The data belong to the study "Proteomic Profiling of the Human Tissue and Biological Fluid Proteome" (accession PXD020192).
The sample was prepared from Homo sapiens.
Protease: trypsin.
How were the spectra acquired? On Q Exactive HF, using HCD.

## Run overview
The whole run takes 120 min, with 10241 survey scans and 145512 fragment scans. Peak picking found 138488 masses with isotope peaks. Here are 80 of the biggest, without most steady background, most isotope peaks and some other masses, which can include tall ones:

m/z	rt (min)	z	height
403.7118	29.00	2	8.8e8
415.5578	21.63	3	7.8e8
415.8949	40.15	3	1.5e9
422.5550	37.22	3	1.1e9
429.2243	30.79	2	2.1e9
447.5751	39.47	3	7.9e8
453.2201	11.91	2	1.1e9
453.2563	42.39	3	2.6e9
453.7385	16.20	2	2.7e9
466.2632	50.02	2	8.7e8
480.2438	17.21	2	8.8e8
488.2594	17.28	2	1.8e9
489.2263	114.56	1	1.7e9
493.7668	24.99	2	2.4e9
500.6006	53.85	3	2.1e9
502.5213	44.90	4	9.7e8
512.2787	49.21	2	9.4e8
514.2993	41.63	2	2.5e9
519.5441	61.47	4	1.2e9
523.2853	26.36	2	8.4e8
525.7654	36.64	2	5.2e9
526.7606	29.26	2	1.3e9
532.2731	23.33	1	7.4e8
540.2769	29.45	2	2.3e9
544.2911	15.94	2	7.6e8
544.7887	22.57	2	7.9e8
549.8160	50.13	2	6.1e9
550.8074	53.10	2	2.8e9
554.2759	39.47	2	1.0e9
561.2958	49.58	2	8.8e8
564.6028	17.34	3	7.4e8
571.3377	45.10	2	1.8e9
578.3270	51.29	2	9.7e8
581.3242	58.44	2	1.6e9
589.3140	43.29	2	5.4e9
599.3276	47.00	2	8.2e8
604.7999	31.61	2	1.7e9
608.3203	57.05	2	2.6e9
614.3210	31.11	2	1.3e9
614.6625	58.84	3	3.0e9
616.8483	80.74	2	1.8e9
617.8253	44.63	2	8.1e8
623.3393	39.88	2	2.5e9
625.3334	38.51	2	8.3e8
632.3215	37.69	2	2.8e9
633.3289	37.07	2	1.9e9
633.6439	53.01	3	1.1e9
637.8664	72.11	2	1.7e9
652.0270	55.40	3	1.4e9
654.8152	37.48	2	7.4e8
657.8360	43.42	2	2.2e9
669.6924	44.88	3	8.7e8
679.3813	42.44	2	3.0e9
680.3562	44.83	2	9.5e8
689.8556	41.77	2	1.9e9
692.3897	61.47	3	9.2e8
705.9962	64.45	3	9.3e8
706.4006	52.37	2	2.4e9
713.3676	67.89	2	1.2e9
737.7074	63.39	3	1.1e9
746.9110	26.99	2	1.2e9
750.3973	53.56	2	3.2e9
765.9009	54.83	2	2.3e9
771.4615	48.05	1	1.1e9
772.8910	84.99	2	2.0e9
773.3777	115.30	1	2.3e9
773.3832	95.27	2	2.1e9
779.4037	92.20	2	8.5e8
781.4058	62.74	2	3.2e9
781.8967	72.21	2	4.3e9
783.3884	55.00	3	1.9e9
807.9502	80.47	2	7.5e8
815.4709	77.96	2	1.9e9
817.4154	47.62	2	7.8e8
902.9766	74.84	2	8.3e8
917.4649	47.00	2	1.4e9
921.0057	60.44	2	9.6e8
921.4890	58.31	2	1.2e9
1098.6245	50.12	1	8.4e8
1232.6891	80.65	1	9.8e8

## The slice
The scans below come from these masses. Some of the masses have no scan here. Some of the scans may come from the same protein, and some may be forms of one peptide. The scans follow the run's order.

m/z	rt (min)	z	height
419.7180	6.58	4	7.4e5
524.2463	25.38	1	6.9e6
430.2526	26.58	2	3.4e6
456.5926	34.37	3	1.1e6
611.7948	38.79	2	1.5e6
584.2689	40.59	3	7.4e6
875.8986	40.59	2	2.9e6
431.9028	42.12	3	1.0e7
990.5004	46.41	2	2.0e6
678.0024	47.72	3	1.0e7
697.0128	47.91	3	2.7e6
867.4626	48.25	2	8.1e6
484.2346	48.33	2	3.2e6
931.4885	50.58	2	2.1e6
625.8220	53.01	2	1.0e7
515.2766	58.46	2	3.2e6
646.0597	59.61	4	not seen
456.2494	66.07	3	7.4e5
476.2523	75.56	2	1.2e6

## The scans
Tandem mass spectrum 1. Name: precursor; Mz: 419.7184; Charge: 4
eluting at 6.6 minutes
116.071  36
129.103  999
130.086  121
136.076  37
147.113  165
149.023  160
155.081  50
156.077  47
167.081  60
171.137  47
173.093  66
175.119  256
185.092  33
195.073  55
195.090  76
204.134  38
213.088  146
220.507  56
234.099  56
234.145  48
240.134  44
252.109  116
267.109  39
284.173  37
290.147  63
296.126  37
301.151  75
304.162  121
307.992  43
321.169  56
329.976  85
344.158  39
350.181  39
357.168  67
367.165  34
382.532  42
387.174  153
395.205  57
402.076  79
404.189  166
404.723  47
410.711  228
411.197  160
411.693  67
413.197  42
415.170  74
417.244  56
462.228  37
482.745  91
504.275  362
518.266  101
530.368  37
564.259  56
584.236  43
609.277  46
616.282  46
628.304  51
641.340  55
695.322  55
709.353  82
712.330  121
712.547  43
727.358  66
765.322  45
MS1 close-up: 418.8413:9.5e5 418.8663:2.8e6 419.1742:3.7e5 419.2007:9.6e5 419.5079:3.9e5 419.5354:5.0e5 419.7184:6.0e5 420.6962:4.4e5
Peptide: GRGSRGQHQAHSLER
Chance of being right: 99%
Protein: Myelin proteolipid protein (PLP1, P60201)
Ions assigned:
ion	m/z
y1	175.119
y2	304.162
y5^2	321.169
b7^2	350.181
y3	417.244
b9^2	482.745
y4	504.275
b10^2	518.266
y5	641.340

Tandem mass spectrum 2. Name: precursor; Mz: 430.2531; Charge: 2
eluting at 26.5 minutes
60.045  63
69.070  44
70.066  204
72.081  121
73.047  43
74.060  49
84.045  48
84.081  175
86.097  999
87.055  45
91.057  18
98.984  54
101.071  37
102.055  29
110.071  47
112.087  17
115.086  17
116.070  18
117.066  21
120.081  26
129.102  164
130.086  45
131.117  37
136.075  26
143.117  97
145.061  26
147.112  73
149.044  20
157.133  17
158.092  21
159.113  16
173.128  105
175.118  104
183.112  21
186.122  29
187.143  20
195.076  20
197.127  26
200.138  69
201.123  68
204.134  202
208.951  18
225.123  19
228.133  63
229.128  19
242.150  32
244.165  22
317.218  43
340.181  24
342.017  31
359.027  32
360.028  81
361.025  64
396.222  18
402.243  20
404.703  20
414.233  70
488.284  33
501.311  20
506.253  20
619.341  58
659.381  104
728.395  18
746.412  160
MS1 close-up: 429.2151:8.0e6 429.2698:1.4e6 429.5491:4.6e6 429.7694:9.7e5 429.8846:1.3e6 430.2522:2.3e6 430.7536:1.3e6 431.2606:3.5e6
Peptide: ISGTVNIR
Chance of being right: 98%
Protein: Threonine--tRNA ligase 1, cytoplasmic (TARS1, P26639)
Ions assigned:
ion	m/z
S immonium	60.045
V immonium	72.081
T immonium	74.060
L/I immonium	86.097
N immonium	87.055
R-NH3 immonium	112.087
SG-CO internal	117.066
SG internal	145.061
y1-NH3	158.092
a2	173.128
y1	175.118
b2-H2O	183.112
NI-CO internal	200.138
b2	201.123
NI internal	228.133
y3	402.243
y4	501.311
y6	659.381
y7-H2O	728.395
y7	746.412

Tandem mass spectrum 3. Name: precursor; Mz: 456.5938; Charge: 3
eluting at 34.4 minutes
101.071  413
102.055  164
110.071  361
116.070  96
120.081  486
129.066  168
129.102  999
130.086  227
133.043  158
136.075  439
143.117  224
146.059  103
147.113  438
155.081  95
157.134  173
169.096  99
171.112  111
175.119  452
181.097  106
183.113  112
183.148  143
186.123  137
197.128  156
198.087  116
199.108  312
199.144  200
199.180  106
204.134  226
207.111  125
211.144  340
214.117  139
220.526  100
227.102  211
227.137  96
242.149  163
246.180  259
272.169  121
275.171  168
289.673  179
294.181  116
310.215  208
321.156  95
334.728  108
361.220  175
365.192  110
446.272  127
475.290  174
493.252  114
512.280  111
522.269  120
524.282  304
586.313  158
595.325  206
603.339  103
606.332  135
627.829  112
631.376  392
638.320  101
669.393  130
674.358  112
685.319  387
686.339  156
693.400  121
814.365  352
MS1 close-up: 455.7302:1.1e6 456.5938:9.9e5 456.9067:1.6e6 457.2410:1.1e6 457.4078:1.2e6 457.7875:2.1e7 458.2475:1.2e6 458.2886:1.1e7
Peptide: NPGGVVNVGADIKK
Chance of being right: 90%
Protein: Receptor-type tyrosine-protein phosphatase-like N (PTPRN, Q16849)
Ions assigned:
ion	m/z
y1-H2O	129.102
y1-NH3	130.086
y1	147.113
b6	524.282
y6	631.376
b7	638.320
Probable co-eluting peptide: GAVHQLC(+57.02)QSLAGK (3+), giving b2 129.066, y2 204.134, y3 275.171, b4 365.192, y5 475.290, b5 493.252, b6 606.332

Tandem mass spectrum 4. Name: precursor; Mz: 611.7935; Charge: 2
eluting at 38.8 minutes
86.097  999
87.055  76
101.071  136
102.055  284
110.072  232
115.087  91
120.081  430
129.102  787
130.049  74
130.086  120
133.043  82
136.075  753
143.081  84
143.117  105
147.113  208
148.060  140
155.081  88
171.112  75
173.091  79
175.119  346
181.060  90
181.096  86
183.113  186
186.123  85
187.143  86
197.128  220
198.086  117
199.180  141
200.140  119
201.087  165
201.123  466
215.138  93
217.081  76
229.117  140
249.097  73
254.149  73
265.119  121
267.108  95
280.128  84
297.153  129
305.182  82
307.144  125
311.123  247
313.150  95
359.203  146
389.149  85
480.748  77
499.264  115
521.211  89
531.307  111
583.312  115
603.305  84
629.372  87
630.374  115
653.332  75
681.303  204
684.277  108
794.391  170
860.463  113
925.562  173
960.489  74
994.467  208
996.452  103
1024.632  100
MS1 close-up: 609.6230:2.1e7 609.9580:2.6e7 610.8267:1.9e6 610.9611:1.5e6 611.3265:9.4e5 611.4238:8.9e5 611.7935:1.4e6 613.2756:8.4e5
Peptide: EVAEIC(+57.02)TLC(+57.02)K
Chance of being right: 80%
Protein: Aflatoxin B1 aldehyde reductase member 2 (AKR7A2, O43488) (or a close relative), if the peptide is right
Ions assigned:
ion	m/z
L/I immonium	86.097
a1	102.055
y1-H2O	129.102
y1-NH3	130.086
C(cam) immonium	133.043
y1	147.113
a2	201.123
b2	229.117
y2	307.144
y5	681.303
y6	794.391
y8	994.467

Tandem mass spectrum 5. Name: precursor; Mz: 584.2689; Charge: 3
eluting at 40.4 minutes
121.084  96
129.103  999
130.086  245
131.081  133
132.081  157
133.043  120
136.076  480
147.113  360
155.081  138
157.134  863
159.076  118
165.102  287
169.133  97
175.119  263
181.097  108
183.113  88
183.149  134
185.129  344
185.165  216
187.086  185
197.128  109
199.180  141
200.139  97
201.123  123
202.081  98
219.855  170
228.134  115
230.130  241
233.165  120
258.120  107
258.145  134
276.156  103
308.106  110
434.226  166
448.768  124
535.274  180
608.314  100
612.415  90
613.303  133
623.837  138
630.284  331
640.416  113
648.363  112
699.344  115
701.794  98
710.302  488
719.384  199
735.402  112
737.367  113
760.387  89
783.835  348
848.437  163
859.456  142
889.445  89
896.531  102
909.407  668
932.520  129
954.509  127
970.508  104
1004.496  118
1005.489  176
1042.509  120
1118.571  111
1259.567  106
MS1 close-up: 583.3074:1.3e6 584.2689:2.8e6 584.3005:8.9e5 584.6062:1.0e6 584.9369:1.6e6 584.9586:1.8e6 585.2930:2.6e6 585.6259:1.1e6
Peptide: ALFC(+57.02)GC(+57.02)GHEALTGTEK
Chance of being right: 99%
Protein: Myelin proteolipid protein (PLP1, P60201)
Ions assigned:
ion	m/z
y1-H2O	129.103
y1-NH3	130.086
C(cam) immonium	133.043
y1	147.113
a2	157.134
b2	185.129
y2-H2O	258.145
y2	276.156
y4	434.226
y5	535.274
y12^2	630.284
y6	648.363
y13-NH3^2	701.794
y13^2	710.302
y7	719.384
y14^2	783.835
y8	848.437
y10	1042.509
y12	1259.567

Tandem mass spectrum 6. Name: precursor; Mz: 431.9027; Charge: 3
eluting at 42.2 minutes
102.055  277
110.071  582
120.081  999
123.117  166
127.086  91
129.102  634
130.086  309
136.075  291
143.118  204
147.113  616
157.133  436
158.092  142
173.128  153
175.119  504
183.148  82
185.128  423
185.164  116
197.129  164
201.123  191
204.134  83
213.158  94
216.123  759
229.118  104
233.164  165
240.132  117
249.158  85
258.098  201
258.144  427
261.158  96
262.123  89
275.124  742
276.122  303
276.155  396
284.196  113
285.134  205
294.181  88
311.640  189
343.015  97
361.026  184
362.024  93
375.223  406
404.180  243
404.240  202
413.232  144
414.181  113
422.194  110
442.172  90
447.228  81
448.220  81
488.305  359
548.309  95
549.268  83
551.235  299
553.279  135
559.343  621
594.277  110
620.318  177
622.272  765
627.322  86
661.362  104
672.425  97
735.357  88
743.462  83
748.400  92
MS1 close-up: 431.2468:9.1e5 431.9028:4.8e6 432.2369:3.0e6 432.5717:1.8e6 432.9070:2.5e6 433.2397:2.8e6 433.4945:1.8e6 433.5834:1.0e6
Peptide: HHFEAIALVEK
Chance of being right: 99%
Protein: Aflatoxin B1 aldehyde reductase member 2 (AKR7A2, O43488)
Ions assigned:
ion	m/z
E immonium	102.055
H immonium	110.071
F immonium	120.081
y1-H2O	129.102
y1-NH3	130.086
y1	147.113
AI-CO internal	157.133
AI internal	185.128
LV-CO internal	185.164
VE-CO internal	201.123
LV internal	213.158
VE internal	229.118
y2-H2O	258.144
b2	275.124
b4^2	276.122
y2	276.155
ALV internal	284.196
HF internal	285.134
b5^2	311.640
y3	375.223
b3-H2O	404.180
b3	422.194
y4	488.305
b4	551.235
y5	559.343
a5	594.277
b5	622.272
y6	672.425
b6	735.357
y7	743.462

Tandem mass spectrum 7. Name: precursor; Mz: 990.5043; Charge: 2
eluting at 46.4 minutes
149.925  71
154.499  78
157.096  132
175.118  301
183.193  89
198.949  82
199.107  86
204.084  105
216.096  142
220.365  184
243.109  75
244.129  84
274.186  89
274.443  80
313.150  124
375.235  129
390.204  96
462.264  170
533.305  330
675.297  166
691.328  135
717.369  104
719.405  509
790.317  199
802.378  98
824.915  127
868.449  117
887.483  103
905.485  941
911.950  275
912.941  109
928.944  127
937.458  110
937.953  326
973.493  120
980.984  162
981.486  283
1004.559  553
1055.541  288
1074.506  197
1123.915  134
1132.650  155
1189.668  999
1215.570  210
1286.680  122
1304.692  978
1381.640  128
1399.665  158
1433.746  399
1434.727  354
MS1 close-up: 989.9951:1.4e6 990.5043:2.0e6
Peptide: GVSSSQEN(+0.98)GKVWSVASTVR picked at isotope +1
Chance of being right: 90%
Protein: Cell adhesion molecule 4 (CADM4, Q8NFZ8)
Ions assigned:
ion	m/z
b2	157.096
y1	175.118
SQ internal	216.096
b3	244.129
y2	274.186
b4-H2O	313.150
y3	375.235
y4	462.264
y5	533.305
b7	675.297
y13^2	717.369
y7	719.405
b8	790.317
y15^2	824.915
y16^2	868.449
y8-H2O	887.483
y8	905.485
y17^2	911.950
prec-H2O^2	980.984
prec-NH3^2	981.486
y9	1004.559
b11	1074.506
y10	1132.650
y11	1189.668
y12-H2O	1286.680
y12	1304.692
y13	1433.746

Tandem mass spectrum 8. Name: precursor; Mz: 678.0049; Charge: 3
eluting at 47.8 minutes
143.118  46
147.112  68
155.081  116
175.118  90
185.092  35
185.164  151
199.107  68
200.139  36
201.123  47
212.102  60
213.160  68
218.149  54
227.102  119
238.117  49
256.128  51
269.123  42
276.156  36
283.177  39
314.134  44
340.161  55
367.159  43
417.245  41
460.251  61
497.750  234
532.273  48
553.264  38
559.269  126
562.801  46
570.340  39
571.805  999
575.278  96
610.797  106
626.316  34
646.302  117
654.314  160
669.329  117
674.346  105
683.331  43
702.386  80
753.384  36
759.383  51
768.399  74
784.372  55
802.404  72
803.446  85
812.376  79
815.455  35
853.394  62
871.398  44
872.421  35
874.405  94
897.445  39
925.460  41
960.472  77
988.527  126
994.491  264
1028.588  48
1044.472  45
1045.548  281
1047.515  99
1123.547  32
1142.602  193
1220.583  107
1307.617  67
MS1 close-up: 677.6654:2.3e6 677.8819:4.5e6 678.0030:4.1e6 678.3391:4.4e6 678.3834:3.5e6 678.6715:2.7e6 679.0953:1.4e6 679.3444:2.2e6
Peptide: GPTEQLVSPEPEVHDIER
Chance of being right: 99%
Protein: Protein phosphatase 1A (PPM1A, P35813)
Ions assigned:
ion	m/z
b2	155.081
y1	175.118
b3-H2O	238.117
b3	256.128
SPE internal	314.134
b4-H2O	367.159
y3	417.245
y8^2	497.750
y4	532.273
y9-H2O^2	553.264
y10^2	610.797
b6	626.316
y11^2	654.314
y5	669.329
y6	768.399
y7	897.445
y8	994.491
y9	1123.547
y10	1220.583
y11	1307.617

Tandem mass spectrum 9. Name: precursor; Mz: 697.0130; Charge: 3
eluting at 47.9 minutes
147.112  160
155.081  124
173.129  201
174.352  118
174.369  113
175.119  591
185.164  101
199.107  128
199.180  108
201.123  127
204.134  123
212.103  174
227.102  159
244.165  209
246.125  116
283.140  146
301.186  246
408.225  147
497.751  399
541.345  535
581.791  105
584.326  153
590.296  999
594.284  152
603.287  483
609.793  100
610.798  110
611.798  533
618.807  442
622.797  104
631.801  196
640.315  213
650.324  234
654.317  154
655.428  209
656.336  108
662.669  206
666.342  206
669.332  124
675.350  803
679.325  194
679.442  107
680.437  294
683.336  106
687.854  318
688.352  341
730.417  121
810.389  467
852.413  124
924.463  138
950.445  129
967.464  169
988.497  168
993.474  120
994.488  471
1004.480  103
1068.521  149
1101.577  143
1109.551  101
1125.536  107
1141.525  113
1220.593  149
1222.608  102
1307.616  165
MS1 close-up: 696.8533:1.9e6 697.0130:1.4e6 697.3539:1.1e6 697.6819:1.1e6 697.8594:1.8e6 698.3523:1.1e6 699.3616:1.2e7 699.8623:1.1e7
Peptide: (+57.02)-GPTEQLVSPEPEVHDIER
Chance of being right: 25%
Protein: Protein phosphatase 1A (PPM1A, P35813), if the peptide is right
Ions assigned:
ion	m/z
y1	175.119
b2	212.103
y8^2	497.751
y10^2	610.798
y11^2	654.317
y5	669.332
b6	683.336
b8-NH3	852.413
y8	994.488
y10	1220.593
y11	1307.616

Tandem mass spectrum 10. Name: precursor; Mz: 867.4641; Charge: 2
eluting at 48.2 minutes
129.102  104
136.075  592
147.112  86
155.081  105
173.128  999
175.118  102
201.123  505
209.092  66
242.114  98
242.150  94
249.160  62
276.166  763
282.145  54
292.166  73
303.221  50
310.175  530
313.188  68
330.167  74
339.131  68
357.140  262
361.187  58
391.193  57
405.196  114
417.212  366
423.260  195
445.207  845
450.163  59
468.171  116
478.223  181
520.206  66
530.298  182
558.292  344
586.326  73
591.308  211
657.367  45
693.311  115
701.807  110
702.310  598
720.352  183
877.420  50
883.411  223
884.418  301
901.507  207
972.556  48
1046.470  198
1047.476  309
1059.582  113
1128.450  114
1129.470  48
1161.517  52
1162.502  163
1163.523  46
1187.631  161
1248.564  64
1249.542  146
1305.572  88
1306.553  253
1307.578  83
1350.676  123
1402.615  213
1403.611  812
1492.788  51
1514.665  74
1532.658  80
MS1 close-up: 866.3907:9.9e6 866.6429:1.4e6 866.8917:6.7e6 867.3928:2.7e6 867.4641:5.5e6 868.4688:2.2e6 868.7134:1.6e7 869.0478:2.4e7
Peptide: LQAAYGASAPSVTSAALR
Chance of being right: 65%
Protein: Aflatoxin B1 aldehyde reductase member 2 (AKR7A2, O43488), if the peptide is right
Ions assigned:
ion	m/z
Y immonium	136.075
y1	175.118
b2	242.150
b3	313.188
y11^2	530.298
y9	901.507
y10	972.556
y11	1059.582
y13	1187.631
y14	1350.676
y16	1492.788

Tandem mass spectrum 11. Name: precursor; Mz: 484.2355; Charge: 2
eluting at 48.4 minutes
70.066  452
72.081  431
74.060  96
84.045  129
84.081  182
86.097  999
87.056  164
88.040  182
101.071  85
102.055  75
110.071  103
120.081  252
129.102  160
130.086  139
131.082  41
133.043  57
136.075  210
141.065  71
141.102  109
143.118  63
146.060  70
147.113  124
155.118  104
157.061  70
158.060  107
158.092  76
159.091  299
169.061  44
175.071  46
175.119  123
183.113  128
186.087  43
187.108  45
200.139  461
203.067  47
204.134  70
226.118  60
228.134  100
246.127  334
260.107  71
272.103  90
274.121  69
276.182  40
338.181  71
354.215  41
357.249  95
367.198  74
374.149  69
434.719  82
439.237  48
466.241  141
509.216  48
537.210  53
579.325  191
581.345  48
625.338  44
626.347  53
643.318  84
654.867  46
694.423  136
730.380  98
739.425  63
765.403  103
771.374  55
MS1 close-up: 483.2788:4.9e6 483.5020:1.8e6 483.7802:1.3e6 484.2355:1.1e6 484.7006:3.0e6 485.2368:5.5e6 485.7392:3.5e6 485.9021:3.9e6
Peptide: SDWLQYR
Chance of being right: 75%
Protein: Amphiphysin (AMPH, P49418), if the peptide is right
Ions assigned:
ion	m/z
Q-NH3 immonium	84.045
L/I immonium	86.097
D immonium	88.040
Q immonium	101.071
Y immonium	136.075
y1-NH3	158.092
W immonium	159.091
a2	175.071
y1	175.119
b2	203.067
y2	338.181
y3	466.241
y4	579.325
y5	765.403

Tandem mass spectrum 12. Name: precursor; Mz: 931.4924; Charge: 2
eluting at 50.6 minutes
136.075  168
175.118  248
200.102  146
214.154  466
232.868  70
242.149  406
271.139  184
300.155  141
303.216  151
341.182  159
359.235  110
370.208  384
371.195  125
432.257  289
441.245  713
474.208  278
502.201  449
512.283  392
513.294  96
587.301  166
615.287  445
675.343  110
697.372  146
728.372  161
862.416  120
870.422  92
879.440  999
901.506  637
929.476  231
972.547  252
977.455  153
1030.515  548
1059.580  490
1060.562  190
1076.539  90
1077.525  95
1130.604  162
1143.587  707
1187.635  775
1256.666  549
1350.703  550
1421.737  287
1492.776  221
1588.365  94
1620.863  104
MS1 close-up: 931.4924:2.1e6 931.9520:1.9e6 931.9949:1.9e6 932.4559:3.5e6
Peptide: (+57.02)-ALQAAYGASAPSVTSAALR
Chance of being right: 70%
Protein: Aflatoxin B1 aldehyde reductase member 2 (AKR7A2, O43488), if the peptide is right
Ions assigned:
ion	m/z
Y immonium	136.075
y1	175.118
QA internal	200.102
a2	214.154
b2	242.149
QAA internal	271.139
y3	359.235
b3	370.208
b4	441.245
b5	512.283
b6	675.343
y9	901.506
y10	972.547
y11	1059.580
y12	1130.604
y13	1187.635
y14	1350.703
y15	1421.737
y16	1492.776

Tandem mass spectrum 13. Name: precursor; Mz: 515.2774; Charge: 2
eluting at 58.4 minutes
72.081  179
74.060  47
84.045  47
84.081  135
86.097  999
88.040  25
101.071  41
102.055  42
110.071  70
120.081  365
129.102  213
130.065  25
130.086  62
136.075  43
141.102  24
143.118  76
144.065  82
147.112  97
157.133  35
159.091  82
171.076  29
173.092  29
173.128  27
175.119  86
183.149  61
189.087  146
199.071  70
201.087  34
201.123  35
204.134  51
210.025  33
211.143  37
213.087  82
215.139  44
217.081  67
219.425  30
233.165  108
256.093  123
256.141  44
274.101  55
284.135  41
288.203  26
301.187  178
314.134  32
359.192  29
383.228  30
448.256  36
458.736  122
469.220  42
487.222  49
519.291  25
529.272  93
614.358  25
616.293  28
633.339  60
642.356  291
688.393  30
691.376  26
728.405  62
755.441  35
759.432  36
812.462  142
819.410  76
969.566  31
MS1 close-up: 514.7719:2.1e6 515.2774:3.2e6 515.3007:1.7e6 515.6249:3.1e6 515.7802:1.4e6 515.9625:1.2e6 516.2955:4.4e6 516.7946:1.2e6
Peptide: LPWNAFPGK
Chance of being right: 80%
Other possibilities: IPWNAFPGK (confidence 20%)
The sequence fits with Ile and with Leu.
Protein: Myelin proteolipid protein (PLP1, P60201) (or a close relative)
Ions assigned, assuming the first:
ion	m/z
K-NH3 immonium	84.081
L/I immonium	86.097
F immonium	120.081
y1-H2O	129.102
y1-NH3	130.086
y1	147.112
W immonium	159.091
a2	183.149
y2	204.134
b2	211.143
y3	301.187
y4	448.256
y8^2	458.736
PWNA internal	469.220
y5	519.291
y6	633.339
y7	819.410

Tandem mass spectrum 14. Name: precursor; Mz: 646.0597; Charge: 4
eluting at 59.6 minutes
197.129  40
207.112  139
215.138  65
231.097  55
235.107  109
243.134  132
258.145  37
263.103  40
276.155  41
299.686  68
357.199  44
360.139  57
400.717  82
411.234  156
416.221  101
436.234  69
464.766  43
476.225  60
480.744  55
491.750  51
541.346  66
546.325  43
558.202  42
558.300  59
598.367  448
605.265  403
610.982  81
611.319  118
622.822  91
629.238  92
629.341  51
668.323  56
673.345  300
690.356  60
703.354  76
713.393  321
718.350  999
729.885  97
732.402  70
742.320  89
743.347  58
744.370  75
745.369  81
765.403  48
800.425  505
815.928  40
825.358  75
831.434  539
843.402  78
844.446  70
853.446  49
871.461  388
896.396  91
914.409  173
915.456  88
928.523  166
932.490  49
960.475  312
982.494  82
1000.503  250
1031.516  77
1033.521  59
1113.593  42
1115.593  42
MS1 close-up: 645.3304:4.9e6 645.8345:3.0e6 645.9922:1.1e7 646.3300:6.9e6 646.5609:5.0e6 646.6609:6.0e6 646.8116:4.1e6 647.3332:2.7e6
Peptide: FEEKASSPSGKMGGEEKPIGAGEEK picked at isotope +2
Chance of being right: 55%
Protein: Threonine--tRNA ligase 1, cytoplasmic (TARS1, P26639), if the peptide is right
Ions assigned:
ion	m/z
y2-H2O	258.145
y2	276.155
y8^2	400.717
y9^2	464.766
y8	800.425
y9	928.523

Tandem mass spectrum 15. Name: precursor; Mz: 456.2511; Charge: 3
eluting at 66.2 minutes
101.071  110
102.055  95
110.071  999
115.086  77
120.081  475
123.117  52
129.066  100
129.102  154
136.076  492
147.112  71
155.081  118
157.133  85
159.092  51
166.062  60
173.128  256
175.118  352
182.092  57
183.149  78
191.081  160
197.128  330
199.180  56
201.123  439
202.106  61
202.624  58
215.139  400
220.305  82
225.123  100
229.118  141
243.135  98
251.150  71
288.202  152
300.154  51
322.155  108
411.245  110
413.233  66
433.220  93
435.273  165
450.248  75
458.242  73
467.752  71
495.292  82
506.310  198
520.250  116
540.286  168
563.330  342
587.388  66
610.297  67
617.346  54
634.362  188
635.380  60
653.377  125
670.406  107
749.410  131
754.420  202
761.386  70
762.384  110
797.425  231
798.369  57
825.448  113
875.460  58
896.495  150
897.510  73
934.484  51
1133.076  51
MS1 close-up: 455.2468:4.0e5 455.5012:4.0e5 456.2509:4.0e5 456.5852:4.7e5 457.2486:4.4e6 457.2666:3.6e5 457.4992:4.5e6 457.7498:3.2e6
Peptide: EIDIAATLEHVR
Chance of being right: 99%
Protein: Receptor-type tyrosine-protein phosphatase-like N (PTPRN, Q16849)
Ions assigned:
ion	m/z
a1	102.055
H immonium	110.071
y1	175.118
a2	215.139
b2-H2O	225.123
b2	243.135
DIA internal	300.154
y3	411.245
y7^2	413.233
prec-H2O^3	450.248
y4	540.286
y5	653.377
y6	754.420
y7	825.448
y8	896.495
Probable co-eluting peptide: QALHSLELHYQAFLR (4+), giving y2 288.202, y3 435.273, y4 506.310, y5 634.362, y6 797.425, y7 934.484

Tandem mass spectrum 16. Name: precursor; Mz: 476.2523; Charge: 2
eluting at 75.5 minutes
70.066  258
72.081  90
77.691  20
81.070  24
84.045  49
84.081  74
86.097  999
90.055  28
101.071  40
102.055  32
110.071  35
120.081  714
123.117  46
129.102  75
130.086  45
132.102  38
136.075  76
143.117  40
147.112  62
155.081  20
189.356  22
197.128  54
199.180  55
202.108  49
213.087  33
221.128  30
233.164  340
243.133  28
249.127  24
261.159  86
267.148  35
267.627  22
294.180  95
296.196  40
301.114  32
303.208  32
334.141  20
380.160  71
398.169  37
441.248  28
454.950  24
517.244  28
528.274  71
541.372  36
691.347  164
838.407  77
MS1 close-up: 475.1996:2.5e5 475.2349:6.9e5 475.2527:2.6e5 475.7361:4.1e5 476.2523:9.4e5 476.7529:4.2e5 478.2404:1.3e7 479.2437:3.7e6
Peptide: LFYSFFK
Chance of being right: 99%
Protein: U6 snRNA-associated Sm-like protein LSm2 (LSM2, Q9Y333)
Ions assigned:
ion	m/z
K-NH3 immonium	84.081
L/I immonium	86.097
F immonium	120.081
y1-H2O	129.102
y1-NH3	130.086
Y immonium	136.075
y1	147.112
a2	233.164
b2	261.159
y2	294.180
FYS-H2O internal	380.160
FYS internal	398.169
y3	441.248
y4	528.274
y5	691.347
y6	838.407

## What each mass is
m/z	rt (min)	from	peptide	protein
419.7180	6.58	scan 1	GRGSRGQHQAHSLER	PLP1
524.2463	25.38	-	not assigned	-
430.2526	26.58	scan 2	ISGTVNIR	TARS1
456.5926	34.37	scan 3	NPGGVVNVGADIKK	PTPRN
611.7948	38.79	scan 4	EVAEIC(+57.02)TLC(+57.02)K (uncertain)	AKR7A2 (or a close relative), if the peptide is right
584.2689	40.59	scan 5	ALFC(+57.02)GC(+57.02)GHEALTGTEK	PLP1
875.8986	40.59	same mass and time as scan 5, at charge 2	ALFC(+57.02)GC(+57.02)GHEALTGTEK	PLP1
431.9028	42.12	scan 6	HHFEAIALVEK	AKR7A2
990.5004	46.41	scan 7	GVSSSQEN(+0.98)GKVWSVASTVR picked at isotope +1	CADM4
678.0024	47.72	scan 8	GPTEQLVSPEPEVHDIER	PPM1A
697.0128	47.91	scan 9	(+57.02)-GPTEQLVSPEPEVHDIER (only a guess)	PPM1A, if the peptide is right
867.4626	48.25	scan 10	LQAAYGASAPSVTSAALR (uncertain)	AKR7A2, if the peptide is right
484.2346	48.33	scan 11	SDWLQYR (uncertain)	AMPH, if the peptide is right
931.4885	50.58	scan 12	(+57.02)-ALQAAYGASAPSVTSAALR (uncertain)	AKR7A2, if the peptide is right
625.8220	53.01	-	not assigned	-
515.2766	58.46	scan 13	LPWNAFPGK (I or L uncertain)	PLP1 (or a close relative)
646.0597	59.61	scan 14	FEEKASSPSGKMGGEEKPIGAGEEK picked at isotope +2 (uncertain)	TARS1, if the peptide is right
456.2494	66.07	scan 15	EIDIAATLEHVR	PTPRN
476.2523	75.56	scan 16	LFYSFFK	LSM2

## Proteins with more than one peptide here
- Scans 1, 5 and 13: 3 peptides of Myelin proteolipid protein (PLP1, P60201). These scans cover residues 30-45, 123-137 and 210-218 of its 277 residues. 1 of the peptides could also come from a close relative.
- Scans 3 and 15: 2 peptides of Receptor-type tyrosine-protein phosphatase-like N (PTPRN, Q16849). These scans cover residues 374-387 and 935-946 of its 979 residues.